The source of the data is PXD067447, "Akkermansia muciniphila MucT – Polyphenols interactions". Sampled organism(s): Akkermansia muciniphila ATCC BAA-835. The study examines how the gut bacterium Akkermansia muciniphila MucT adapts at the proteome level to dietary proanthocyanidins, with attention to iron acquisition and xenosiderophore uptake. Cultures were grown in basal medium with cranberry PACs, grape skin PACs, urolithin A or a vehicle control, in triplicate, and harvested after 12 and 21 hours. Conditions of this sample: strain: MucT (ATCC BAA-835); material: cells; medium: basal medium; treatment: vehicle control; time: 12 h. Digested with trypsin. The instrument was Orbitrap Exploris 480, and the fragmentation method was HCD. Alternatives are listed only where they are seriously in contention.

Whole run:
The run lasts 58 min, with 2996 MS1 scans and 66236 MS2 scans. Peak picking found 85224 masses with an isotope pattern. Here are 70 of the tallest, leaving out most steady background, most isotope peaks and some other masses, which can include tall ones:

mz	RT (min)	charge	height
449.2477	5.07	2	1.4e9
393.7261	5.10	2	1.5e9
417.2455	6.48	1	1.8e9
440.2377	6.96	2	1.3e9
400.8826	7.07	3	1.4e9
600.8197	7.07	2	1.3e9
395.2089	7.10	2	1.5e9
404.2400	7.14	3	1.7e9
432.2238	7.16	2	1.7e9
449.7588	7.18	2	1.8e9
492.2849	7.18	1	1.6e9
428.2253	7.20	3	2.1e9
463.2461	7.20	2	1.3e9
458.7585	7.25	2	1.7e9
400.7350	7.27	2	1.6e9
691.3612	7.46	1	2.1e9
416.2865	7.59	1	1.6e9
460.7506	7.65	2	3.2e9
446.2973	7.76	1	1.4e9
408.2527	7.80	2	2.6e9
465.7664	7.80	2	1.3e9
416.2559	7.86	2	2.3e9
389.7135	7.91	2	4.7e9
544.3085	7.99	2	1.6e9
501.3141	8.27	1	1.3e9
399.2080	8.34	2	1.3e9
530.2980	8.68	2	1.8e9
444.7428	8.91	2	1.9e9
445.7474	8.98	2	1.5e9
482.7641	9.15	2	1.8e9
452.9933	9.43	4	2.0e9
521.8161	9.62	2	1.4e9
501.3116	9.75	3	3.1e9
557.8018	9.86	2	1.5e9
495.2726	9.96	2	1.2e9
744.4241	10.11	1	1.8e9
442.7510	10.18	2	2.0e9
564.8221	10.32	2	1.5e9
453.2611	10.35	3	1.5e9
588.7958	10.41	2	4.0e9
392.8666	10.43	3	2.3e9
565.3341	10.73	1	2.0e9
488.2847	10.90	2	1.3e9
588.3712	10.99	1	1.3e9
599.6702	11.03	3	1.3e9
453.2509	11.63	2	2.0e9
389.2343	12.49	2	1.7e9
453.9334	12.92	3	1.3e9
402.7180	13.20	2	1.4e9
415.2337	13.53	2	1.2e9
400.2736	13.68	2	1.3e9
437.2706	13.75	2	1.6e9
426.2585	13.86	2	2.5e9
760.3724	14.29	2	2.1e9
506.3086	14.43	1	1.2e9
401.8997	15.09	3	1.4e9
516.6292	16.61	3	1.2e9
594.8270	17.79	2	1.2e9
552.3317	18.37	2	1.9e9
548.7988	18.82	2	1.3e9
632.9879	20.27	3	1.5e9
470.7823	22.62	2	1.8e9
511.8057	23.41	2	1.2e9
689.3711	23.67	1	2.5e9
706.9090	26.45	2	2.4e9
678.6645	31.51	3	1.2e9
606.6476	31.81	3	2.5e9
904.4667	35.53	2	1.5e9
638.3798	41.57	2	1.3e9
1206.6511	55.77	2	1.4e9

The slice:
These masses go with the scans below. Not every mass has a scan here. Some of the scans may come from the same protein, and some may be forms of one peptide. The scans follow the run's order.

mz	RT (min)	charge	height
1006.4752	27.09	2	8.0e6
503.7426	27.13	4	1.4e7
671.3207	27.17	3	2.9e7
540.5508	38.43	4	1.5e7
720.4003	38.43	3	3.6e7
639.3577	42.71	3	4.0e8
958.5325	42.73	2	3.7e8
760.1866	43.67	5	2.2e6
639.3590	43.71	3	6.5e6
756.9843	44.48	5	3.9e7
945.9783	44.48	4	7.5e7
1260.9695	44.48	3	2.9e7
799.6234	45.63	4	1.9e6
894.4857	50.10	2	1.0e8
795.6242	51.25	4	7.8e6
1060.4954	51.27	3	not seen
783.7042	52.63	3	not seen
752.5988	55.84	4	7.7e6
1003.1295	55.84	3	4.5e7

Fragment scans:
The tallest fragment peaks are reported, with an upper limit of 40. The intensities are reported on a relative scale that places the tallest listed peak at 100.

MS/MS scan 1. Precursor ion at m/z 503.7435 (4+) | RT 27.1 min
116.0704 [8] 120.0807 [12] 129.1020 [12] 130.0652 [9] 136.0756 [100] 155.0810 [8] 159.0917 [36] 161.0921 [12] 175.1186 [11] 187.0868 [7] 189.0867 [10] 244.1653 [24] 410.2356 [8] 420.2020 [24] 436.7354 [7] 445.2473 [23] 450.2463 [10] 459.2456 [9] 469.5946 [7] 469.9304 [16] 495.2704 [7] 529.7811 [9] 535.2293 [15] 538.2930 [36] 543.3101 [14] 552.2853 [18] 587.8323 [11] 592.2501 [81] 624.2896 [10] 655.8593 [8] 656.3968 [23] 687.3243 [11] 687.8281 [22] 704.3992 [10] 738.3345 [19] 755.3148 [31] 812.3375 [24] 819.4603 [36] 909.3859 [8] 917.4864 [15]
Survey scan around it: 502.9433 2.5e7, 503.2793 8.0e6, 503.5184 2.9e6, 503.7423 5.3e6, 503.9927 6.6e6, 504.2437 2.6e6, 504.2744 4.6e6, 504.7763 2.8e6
Interpreted peaks: y1 (175.12); y3 (420.20); y4 (535.23); y5 (592.25); y6 (755.31); y7 (812.34); y8 (909.39); b8 (917.49); b8(2+) (459.25); b9(2+) (552.29); int PG (155.08); F immonium (120.08); Y immonium (136.08); W immonium (159.09)
Assignment: KDKNGNFIWPGYGDNMR
Match confidence: 99%
Close rivals: n/a
Source protein: Phosphoenolpyruvate carboxykinase [GTP] (pckG, B2URF0)

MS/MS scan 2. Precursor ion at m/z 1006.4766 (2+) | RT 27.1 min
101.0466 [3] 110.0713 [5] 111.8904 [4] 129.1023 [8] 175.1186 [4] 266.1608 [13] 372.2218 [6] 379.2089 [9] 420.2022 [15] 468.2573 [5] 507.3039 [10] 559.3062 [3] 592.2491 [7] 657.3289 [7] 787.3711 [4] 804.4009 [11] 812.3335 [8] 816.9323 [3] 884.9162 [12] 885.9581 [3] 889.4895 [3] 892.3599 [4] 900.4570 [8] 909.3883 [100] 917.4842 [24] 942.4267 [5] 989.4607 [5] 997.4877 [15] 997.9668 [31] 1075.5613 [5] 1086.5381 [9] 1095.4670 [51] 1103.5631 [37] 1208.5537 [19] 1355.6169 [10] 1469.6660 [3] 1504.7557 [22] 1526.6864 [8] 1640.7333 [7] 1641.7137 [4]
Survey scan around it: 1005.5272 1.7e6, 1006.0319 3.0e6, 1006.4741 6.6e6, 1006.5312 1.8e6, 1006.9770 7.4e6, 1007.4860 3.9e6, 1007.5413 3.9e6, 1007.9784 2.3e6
The same neutral mass as scan 1, at another charge and at about the same time. Shared peaks include that scan's b8, y1, y3, y5, y7 and y8.
Interpreted peaks: y1 (175.12); y3 (420.20); y5 (592.25); y7 (812.33); y8 (909.39); y9 (1095.47); y10 (1208.55); y11 (1355.62); y12 (1469.67); y13 (1526.69); y14 (1640.73); y15(2+) (884.92); y16(2+) (942.43); b3 (372.22); b6 (657.33); b7 (804.40); b8 (917.48); b9 (1103.56); y8-NH3 (892.36); b4-H2O (468.26); b7-NH3 (787.37); b8-NH3 (900.46); b9-NH3 (1086.54); a8 (889.49); a9 (1075.56); prec-NH3(2+) (997.97)
Assignment: KDKNGNFIWPGYGDNMR
Match confidence: 99%
Close rivals: n/a
Source protein: Phosphoenolpyruvate carboxykinase [GTP] (pckG, B2URF0)

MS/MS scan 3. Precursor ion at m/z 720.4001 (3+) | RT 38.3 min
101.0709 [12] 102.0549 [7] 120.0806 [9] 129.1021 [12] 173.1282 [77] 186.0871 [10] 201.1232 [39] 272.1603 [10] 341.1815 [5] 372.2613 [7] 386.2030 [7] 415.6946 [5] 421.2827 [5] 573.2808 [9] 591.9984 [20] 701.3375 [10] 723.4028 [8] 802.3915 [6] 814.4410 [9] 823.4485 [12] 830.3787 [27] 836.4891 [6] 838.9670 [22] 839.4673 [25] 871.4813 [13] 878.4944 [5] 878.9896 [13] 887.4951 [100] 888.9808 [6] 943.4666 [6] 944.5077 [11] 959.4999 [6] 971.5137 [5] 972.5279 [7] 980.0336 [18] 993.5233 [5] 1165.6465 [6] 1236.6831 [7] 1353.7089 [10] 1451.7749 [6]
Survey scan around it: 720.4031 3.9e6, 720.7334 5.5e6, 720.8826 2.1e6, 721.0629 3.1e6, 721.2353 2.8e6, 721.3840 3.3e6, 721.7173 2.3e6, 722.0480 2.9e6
Interpreted peaks: y7 (993.52); y10 (1353.71); y13(2+) (838.97); y14(2+) (887.50); y15(2+) (944.51); y16(2+) (980.03); b2 (201.12); b3 (272.16); b4 (386.20); y1-H2O (129.10); y14-H2O(2+) (878.49); y16-NH3(2+) (971.51); a2 (173.13); int AN (186.09); int PPLI (421.28); F immonium (120.08); y13(2+) 13C (839.47)
Assignment: TVANPPLIFNVNWFRKDK
Match confidence: 90%
Close rivals: n/a
Source protein: Phosphoenolpyruvate carboxykinase [GTP] (pckG, B2URF0)
Likely interfering peptide: MRDVAQEIQGLSVSQATDILSYTPKK (4+), giving y3 (372.26); b5 (573.28); b6 (701.34); y6 (723.40); b7 (830.38); y7 (836.49); b8 (943.47); y10 (1165.65); y11 (1236.68); y13 (1451.77)

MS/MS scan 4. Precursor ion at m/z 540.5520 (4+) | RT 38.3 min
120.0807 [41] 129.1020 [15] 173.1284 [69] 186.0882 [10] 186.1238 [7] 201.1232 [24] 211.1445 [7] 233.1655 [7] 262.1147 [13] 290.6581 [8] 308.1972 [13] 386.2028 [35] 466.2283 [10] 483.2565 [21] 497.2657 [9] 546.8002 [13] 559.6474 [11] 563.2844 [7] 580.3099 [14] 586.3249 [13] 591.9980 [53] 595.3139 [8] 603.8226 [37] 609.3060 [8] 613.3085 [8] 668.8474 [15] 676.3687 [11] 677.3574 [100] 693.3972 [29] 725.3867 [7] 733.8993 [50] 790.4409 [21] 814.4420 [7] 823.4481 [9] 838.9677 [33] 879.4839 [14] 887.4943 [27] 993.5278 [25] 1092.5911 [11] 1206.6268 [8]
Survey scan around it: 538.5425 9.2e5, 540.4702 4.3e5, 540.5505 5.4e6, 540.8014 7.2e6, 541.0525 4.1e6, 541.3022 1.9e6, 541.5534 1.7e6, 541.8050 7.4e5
The same neutral mass as scan 3, at another charge and at about the same time. The peaks in common include that scan's b2, b4, y7, y13(2+) and y14(2+).
Interpreted peaks: y6 (879.48); y7 (993.53); y7(2+) (497.27); y8 (1092.59); y8(2+) (546.80); y9(2+) (603.82); y10(2+) (677.36); y11(2+) (733.90); y12(2+) (790.44); y13(2+) (838.97); y13(3+) (559.65); y14(2+) (887.49); y14(3+) (592.00); b2 (201.12); b4 (386.20); b5 (483.26); b6 (580.31); b7 (693.40); y1-H2O (129.10); y9-NH3(2+) (595.31); y10-NH3(2+) (668.85); y11-NH3(2+) (725.39); b5-NH3 (466.23); b6-NH3 (563.28); b7-NH3 (676.37); a2 (173.13); int AN (186.09); int PL (211.14); int PPL (308.20); F immonium (120.08)
Assignment: TVANPPLIFNVNWFRKDK
Match confidence: 99%
Close rivals: n/a
Source protein: Phosphoenolpyruvate carboxykinase [GTP] (pckG, B2URF0)

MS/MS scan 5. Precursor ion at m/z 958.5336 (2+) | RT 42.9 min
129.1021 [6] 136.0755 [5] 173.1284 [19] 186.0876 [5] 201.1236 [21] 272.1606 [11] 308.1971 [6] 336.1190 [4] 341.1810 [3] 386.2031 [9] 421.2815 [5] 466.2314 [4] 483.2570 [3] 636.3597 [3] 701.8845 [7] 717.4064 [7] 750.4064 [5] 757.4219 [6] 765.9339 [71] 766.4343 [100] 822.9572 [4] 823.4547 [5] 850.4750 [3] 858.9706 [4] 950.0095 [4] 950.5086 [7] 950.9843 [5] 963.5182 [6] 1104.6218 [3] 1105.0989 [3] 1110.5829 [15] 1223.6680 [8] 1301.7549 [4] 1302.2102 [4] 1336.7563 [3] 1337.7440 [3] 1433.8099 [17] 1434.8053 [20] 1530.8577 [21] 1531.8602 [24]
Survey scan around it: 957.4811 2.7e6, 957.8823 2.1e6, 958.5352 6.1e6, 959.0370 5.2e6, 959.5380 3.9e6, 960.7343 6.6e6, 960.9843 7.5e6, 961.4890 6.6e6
Compared with scan 3, this peptide measures about 243.13 Da lighter. Shared peaks include that scan's b2, b3 and b4. Moved by the same mass, divided by the ion's charge: that scan's y7 to 750.41 (y5 here), y10 to 1110.58 (y8 here), y13(2+) to 717.41 (y11(2+) here), y14(2+) to 765.93 (y12(2+) here), y15(2+) to 822.96 (y13(2+) here).
Interpreted peaks: y4 (636.36); y5 (750.41); y7 (963.52); y8 (1110.58); y9 (1223.67); y10 (1336.76); y11 (1433.81); y11(2+) (717.41); y12 (1530.86); y12(2+) (765.93); y13(2+) (822.96); b2 (201.12); b3 (272.16); b4 (386.20); b5 (483.26); y1-H2O (129.10); y12-NH3(2+) (757.42); b5-NH3 (466.23); a2 (173.13); prec-NH3(2+) (950.01); int AN (186.09); int PPL (308.20); int PPLI (421.28); y12(2+) 13C (766.43); y13(2+) 13C (823.45); prec-NH3(2+) 13C (950.51); y11 13C (1434.81); y12 13C (1531.86)
Assignment: TVANPPLIFNVNWFRK
Match confidence: 99%
Close rivals: n/a
Source protein: Phosphoenolpyruvate carboxykinase [GTP] (pckG, B2URF0)

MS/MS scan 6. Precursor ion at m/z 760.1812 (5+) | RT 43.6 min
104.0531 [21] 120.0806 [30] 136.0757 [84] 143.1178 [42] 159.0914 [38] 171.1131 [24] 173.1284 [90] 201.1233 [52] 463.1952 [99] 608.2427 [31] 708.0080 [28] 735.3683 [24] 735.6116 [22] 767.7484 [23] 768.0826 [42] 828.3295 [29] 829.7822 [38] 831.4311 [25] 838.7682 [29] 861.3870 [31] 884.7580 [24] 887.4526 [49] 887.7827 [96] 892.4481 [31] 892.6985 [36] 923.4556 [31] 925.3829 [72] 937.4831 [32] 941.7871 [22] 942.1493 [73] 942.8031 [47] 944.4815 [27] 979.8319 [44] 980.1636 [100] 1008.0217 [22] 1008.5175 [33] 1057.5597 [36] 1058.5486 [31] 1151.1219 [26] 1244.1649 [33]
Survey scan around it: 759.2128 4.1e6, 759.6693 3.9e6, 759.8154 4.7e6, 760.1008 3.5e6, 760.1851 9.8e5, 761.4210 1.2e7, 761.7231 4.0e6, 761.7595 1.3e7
Interpreted peaks: y5 (608.24); y7 (828.33); y8 (925.38); y8(2+) (463.20); b2 (201.12); y8-CH4SO (861.39); a2 (173.13); M immonium (104.05); F immonium (120.08); Y immonium (136.08); W immonium (159.09)
Assignment: TVANPPLIFNVNWFRKDKNGNFIWPGYGDNM[Oxidation]R
Match confidence: 60%
Close rivals: n/a
Source protein: Phosphoenolpyruvate carboxykinase [GTP] (pckG, B2URF0), if the peptide is right

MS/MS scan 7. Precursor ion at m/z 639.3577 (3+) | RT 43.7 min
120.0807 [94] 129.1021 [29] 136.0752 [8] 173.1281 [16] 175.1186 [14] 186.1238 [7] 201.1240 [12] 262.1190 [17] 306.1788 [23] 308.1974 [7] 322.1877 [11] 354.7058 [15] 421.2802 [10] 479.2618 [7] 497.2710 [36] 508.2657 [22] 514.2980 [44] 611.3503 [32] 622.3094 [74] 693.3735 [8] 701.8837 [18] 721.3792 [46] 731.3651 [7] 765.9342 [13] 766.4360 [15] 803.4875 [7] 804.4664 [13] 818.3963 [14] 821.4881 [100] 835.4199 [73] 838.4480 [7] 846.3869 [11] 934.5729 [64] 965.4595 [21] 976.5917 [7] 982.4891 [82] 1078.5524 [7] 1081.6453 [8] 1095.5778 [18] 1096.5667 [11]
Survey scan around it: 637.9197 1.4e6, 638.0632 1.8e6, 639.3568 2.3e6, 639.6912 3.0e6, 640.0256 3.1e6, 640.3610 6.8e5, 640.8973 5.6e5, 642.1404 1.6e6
Interpreted peaks: y1 (175.12); y2 (322.19); y3 (508.27); y4 (622.31); y5 (721.38); y6 (835.42); y7 (982.49); y8 (1095.58); y11(2+) (701.88); b5 (514.30); b6 (611.35); b6(2+) (306.18); b7(2+) (354.71); b8 (821.49); b9 (934.57); b10 (1081.65); y6-NH3 (818.40); y7-NH3 (965.46); y8-NH3 (1078.55); y11-NH3(2+) (693.37); b5-NH3 (497.27); b8-NH3 (804.47); int TV-CO (173.13); int TV (201.12); int FN (262.12); int PPL (308.20); int PPLI (421.28); F immonium (120.08)
Assignment: KTVANPPLIFNVNWFR
Match confidence: 99%
Close rivals: n/a
Source protein: Phosphoenolpyruvate carboxykinase [GTP] (pckG, B2URF0)

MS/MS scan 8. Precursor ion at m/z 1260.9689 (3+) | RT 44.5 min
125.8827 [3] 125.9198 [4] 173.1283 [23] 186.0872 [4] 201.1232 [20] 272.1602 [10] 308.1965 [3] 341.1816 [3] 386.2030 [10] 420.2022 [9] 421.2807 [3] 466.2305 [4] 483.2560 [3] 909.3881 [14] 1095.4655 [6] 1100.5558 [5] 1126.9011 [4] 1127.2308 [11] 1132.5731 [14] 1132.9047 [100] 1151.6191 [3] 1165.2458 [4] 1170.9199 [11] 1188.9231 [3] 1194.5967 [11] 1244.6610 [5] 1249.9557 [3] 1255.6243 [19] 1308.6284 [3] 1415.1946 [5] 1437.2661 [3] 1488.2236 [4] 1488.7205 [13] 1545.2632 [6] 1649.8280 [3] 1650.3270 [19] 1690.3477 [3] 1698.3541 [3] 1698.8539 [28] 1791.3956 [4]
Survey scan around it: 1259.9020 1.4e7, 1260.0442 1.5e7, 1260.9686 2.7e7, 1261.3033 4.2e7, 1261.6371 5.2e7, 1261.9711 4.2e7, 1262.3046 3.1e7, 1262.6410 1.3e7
Compared with scan 4, the neutral mass is about 1621.71 Da heavier. The peaks in common include that scan's b2, b4 and b5. Shifted by that mass, divided by the ion's charge: scan 4's y10(2+) to 1488.22 (y24(2+) here), y13(2+) to 1649.83 (y27(2+) here), y14(2+) to 1698.35 (y28(2+) here).
Interpreted peaks: y3 (420.20); y8 (909.39); y9 (1095.47); y24(2+) (1488.22); y27(2+) (1649.83); y28(2+) (1698.35); b2 (201.12); b3 (272.16); b4 (386.20); b5 (483.26); b5-NH3 (466.23); a2 (173.13); int PPL (308.20); int PPLI (421.28)
Assignment: TVANPPLIFNVNWFRKDKNGNFIWPGYGDNMR
Match confidence: 90%
Close rivals: n/a
Source protein: Phosphoenolpyruvate carboxykinase [GTP] (pckG, B2URF0)

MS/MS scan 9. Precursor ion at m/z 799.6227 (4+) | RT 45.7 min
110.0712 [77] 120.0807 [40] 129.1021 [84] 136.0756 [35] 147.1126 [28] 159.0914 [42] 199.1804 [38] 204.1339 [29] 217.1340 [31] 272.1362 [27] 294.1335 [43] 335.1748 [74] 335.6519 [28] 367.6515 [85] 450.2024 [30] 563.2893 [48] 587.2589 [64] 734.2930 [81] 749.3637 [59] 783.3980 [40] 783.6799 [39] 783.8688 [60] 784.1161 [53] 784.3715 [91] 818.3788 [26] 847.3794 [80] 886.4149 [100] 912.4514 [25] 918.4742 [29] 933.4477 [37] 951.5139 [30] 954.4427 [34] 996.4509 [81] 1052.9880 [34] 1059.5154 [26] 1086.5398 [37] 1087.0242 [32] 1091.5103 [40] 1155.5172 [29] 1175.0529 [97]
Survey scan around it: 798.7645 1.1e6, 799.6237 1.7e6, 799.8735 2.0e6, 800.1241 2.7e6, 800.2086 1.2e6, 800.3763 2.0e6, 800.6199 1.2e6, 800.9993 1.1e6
Interpreted peaks: y1 (147.11); y2 (204.13); y3 (335.17); y4 (450.20); y5 (563.29); y6 (749.36); y7 (886.41); y16(2+) (996.45); y17(2+) (1052.99); y19(2+) (1175.05); b2 (272.14); b5 (587.26); b5(2+) (294.13); b6 (734.29); b6(2+) (367.65); b7 (847.38); b9 (1091.51); b19(2+) (1155.52); b23(3+) (954.44); y1-H2O (129.10); H immonium (110.07); F immonium (120.08); Y immonium (136.08); W immonium (159.09)
Assignment: RDPM[Oxidation]AM[Oxidation]LPFIGYHVGDYWQHWLDMGK
Match confidence: 99%
Close rivals: n/a
Source protein: Phosphoenolpyruvate carboxykinase [GTP] (pckG, B2URF0)

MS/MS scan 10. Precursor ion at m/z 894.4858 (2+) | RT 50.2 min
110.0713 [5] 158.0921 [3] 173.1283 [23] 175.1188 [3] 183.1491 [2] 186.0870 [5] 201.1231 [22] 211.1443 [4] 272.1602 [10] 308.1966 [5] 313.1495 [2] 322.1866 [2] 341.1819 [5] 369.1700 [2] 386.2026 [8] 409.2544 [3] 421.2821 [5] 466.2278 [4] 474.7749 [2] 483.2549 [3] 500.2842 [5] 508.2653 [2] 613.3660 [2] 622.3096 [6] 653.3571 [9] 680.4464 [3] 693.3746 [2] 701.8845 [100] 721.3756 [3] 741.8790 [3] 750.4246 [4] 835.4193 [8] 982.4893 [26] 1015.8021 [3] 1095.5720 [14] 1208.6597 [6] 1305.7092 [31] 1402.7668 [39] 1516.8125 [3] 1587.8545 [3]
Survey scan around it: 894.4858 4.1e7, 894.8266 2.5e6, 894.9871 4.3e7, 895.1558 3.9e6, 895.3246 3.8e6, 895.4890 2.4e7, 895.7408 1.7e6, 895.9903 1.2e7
Against scan 7, this peptide measures about 128.09 Da lighter. The peaks in common include that scan's y2, y3, y4, y5, y6, y7, y8 and y11(2+). Shifted by that mass: that scan's b5 to 386.20 (b4 here), b6 to 483.25 (b5 here).
Interpreted peaks: y1 (175.12); y2 (322.19); y3 (508.27); y4 (622.31); y5 (721.38); y6 (835.42); y7 (982.49); y8 (1095.57); y9 (1208.66); y10 (1305.71); y10(2+) (653.36); y11 (1402.77); y11(2+) (701.88); y12 (1516.81); y13 (1587.85); b2 (201.12); b3 (272.16); b4 (386.20); b5 (483.25); y1-NH3 (158.09); y11-NH3(2+) (693.37); b5-NH3 (466.23); a2 (173.13); int PL-CO (183.15); int AN (186.09); int PL (211.14); int PPL (308.20); int PPLI (421.28)
Assignment: TVANPPLIFNVNWFR
Match confidence: 99%
Close rivals: n/a
Source protein: Phosphoenolpyruvate carboxykinase [GTP] (pckG, B2URF0)

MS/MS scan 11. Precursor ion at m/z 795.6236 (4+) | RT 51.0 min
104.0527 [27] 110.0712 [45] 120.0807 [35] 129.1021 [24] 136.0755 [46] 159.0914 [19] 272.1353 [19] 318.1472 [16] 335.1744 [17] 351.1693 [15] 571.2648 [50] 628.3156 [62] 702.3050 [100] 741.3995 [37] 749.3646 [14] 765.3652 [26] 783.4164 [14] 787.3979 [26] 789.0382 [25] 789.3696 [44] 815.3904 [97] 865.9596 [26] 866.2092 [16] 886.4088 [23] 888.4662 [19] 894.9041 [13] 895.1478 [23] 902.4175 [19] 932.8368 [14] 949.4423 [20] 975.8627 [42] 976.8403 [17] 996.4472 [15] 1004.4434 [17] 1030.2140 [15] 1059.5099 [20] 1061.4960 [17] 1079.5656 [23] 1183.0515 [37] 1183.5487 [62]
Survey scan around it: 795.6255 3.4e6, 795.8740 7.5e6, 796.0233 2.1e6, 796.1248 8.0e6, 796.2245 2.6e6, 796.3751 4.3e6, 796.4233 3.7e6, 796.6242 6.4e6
Interpreted peaks: y3 (351.17); y6 (765.37); y7 (902.42); y16(2+) (1004.44); y19(2+) (1183.05); y19(3+) (789.04); b2 (272.14); b5 (571.26); b6 (702.31); b7 (815.39); b9 (1059.51); y1-H2O (129.10); a7 (787.40); M immonium (104.05); H immonium (110.07); F immonium (120.08); Y immonium (136.08); W immonium (159.09); y19(3+) 13C (789.37); y19(2+) 13C (1183.55)
Assignment: RDPMAMLPFIGYHVGDYWQHWLDM[Oxidation]GK
Match confidence: 85%
Close rivals: n/a
Source protein: Phosphoenolpyruvate carboxykinase [GTP] (pckG, B2URF0)
Likely interfering peptide: GLM[Oxidation]AKPSGEIIERPITANFREGLSVLEYFISTHGAR (5+), giving b3 (318.15); y6 (628.32); y7 (741.40); y8 (888.47)

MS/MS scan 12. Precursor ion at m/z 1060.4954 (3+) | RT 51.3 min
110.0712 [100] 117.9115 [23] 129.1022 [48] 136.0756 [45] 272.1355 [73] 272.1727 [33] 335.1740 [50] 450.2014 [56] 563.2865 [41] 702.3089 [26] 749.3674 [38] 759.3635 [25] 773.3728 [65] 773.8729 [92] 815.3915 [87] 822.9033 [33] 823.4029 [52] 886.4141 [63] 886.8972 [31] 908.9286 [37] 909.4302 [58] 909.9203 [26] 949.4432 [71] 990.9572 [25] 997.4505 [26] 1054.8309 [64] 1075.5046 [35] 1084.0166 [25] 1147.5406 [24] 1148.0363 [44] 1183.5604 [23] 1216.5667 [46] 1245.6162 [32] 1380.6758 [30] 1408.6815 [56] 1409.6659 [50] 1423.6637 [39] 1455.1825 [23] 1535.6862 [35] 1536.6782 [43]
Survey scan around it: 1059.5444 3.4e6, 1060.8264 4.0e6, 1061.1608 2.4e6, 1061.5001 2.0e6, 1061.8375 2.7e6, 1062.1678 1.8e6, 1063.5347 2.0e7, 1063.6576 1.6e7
Same neutral mass as scan 11, in a different charge state and at about the same time. A modification may sit on another residue here, which would move the fragments between the two sites. Recurring here: that scan's b2, b6 and b7.
Interpreted peaks: y3 (335.17); y4 (450.20); y5 (563.29); y6 (749.37); y7 (886.41); y12 (1535.69); b2 (272.14); b6 (702.31); b7 (815.39); b9 (1075.50); b11 (1245.62); b12 (1408.68); b13(2+) (773.37); b14(2+) (822.90); b16(2+) (908.93); b19(2+) (1147.54); y1-H2O (129.10); y8-NH3 (997.45); a12 (1380.68); prec-NH3(3+) (1054.83); H immonium (110.07); Y immonium (136.08); b13(2+) 13C (773.87); b14(2+) 13C (823.40); b16(2+) 13C (909.43); b19(2+) 13C (1148.04); y12 13C (1536.68)
Assignment: RDPMAMLP[Oxidation]FIGYHVGDYWQHWLDMGK
Match confidence: 75%
Close rivals: RDPMAM[Oxidation]LPFIGYHVGDYWQHWLDMGK (20%); RDPM[Oxidation]AMLPFIGYHVGDYWQHWLDMGK (5%)
Localization is not certain.
Source protein: Phosphoenolpyruvate carboxykinase [GTP] (pckG, B2URF0)

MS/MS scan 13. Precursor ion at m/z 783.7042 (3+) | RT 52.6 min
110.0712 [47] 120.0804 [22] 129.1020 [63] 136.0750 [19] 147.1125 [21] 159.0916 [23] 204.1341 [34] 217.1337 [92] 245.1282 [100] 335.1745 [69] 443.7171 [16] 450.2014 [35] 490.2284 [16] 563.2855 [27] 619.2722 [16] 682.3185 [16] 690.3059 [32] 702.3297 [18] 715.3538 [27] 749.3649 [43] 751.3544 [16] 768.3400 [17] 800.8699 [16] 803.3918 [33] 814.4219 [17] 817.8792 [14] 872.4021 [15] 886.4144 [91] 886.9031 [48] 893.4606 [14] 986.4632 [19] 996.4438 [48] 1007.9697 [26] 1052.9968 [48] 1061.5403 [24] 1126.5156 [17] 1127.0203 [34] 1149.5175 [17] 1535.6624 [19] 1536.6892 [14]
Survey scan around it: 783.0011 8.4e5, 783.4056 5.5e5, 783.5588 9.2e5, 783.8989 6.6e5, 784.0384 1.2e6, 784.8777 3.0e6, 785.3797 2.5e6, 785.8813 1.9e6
Compared with scan 9, this peptide measures about 846.37 Da lighter. The peaks in common include scan 9's y2, y3, y4, y5, y6, y7, y16(2+) and y17(2+).
Interpreted peaks: y1 (147.11); y2 (204.13); y3 (335.17); y4 (450.20); y5 (563.29); y6 (749.36); y7 (886.41); y7(2+) (443.72); y10(2+) (682.32); y12 (1535.66); y12(2+) (768.34); y13(2+) (817.88); y16(2+) (996.44); y17(2+) (1053.00); y17(3+) (702.33); y18(2+) (1126.52); y18(3+) (751.35); b2 (245.13); b6 (715.35); b7 (814.42); b9 (986.46); b10 (1149.52); b13(2+) (800.87); b16(2+) (1007.97); y1-H2O (129.10); a2 (217.13); H immonium (110.07); F immonium (120.08); Y immonium (136.08); W immonium (159.09); y18(2+) 13C (1127.02)
Assignment: PFIGYHVGDYWQHWLDMGK
Match confidence: 99%
Close rivals: n/a
Source protein: Phosphoenolpyruvate carboxykinase [GTP] (pckG, B2URF0)

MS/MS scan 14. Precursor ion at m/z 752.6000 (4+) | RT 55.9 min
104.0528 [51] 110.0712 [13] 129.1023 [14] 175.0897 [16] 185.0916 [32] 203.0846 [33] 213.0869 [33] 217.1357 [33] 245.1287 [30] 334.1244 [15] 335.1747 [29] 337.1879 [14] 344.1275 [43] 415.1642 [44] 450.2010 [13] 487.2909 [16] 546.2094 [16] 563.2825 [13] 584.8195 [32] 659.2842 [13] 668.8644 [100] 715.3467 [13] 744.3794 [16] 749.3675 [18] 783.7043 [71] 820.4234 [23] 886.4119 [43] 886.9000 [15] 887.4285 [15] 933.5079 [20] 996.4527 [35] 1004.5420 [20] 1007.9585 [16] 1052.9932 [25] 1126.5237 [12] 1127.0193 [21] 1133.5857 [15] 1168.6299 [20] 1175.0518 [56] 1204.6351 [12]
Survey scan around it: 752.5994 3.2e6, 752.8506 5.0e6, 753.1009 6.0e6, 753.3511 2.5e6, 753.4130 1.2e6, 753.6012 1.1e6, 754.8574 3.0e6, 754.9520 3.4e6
Against scan 13, this peptide measures about 658.28 Da heavier. The peaks in common include scan 13's y3, y4, y5, y6, y7, y16(2+), y17(2+) and y18(2+).
Interpreted peaks: y3 (335.17); y4 (450.20); y5 (563.28); y6 (749.37); y7 (886.41); y16(2+) (996.45); y17(2+) (1052.99); y18(2+) (1126.52); y19(2+) (1175.05); y19(3+) (783.70); b2 (213.09); b3 (344.13); b4 (415.16); b5 (546.21); b6 (659.28); y1-H2O (129.10); a2 (185.09); int MA-CO (175.09); int MA (203.08); int PF-CO (217.14); int PF (245.13); int MAM (334.12); M immonium (104.05); H immonium (110.07); y18(2+) 13C (1127.02)
Assignment: DPMAMLPFIGYHVGDYWQHWLDMGK
Match confidence: 99%
Close rivals: n/a
Source protein: Phosphoenolpyruvate carboxykinase [GTP] (pckG, B2URF0)

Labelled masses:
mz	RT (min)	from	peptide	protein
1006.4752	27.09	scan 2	KDKNGNFIWPGYGDNMR	pckG
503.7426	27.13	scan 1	KDKNGNFIWPGYGDNMR	pckG
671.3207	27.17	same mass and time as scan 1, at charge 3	KDKNGNFIWPGYGDNMR	pckG
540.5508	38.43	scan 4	TVANPPLIFNVNWFRKDK	pckG
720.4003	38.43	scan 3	TVANPPLIFNVNWFRKDK	pckG
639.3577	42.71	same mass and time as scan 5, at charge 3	TVANPPLIFNVNWFRK	pckG
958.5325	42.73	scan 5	TVANPPLIFNVNWFRK	pckG
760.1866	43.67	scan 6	TVANPPLIFNVNWFRKDKNGNFIWPGYGDNM[Oxidation]R (uncertain)	pckG, if the peptide is right
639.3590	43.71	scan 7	KTVANPPLIFNVNWFR	pckG
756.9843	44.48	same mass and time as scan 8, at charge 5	TVANPPLIFNVNWFRKDKNGNFIWPGYGDNMR	pckG
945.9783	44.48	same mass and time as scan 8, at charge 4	TVANPPLIFNVNWFRKDKNGNFIWPGYGDNMR	pckG
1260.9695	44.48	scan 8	TVANPPLIFNVNWFRKDKNGNFIWPGYGDNMR	pckG
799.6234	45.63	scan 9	RDPM[Oxidation]AM[Oxidation]LPFIGYHVGDYWQHWLDMGK	pckG
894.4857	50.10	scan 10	TVANPPLIFNVNWFR	pckG
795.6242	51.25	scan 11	RDPMAMLPFIGYHVGDYWQHWLDM[Oxidation]GK	pckG
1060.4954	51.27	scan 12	RDPMAMLP[Oxidation]FIGYHVGDYWQHWLDMGK (site uncertain)	pckG
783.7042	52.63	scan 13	PFIGYHVGDYWQHWLDMGK	pckG
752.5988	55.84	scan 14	DPMAMLPFIGYHVGDYWQHWLDMGK	pckG
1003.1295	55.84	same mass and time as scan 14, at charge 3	DPMAMLPFIGYHVGDYWQHWLDMGK	pckG

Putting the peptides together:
- Scans 1, 2, 3, 4, 5, 7, 8, 9, 10, 11, 12, 13 and 14: 9 peptides of Phosphoenolpyruvate carboxykinase [GTP] (pckG, B2URF0). These scans cover residues 465-522 of its 608 residues. Scan 6 may belong here too.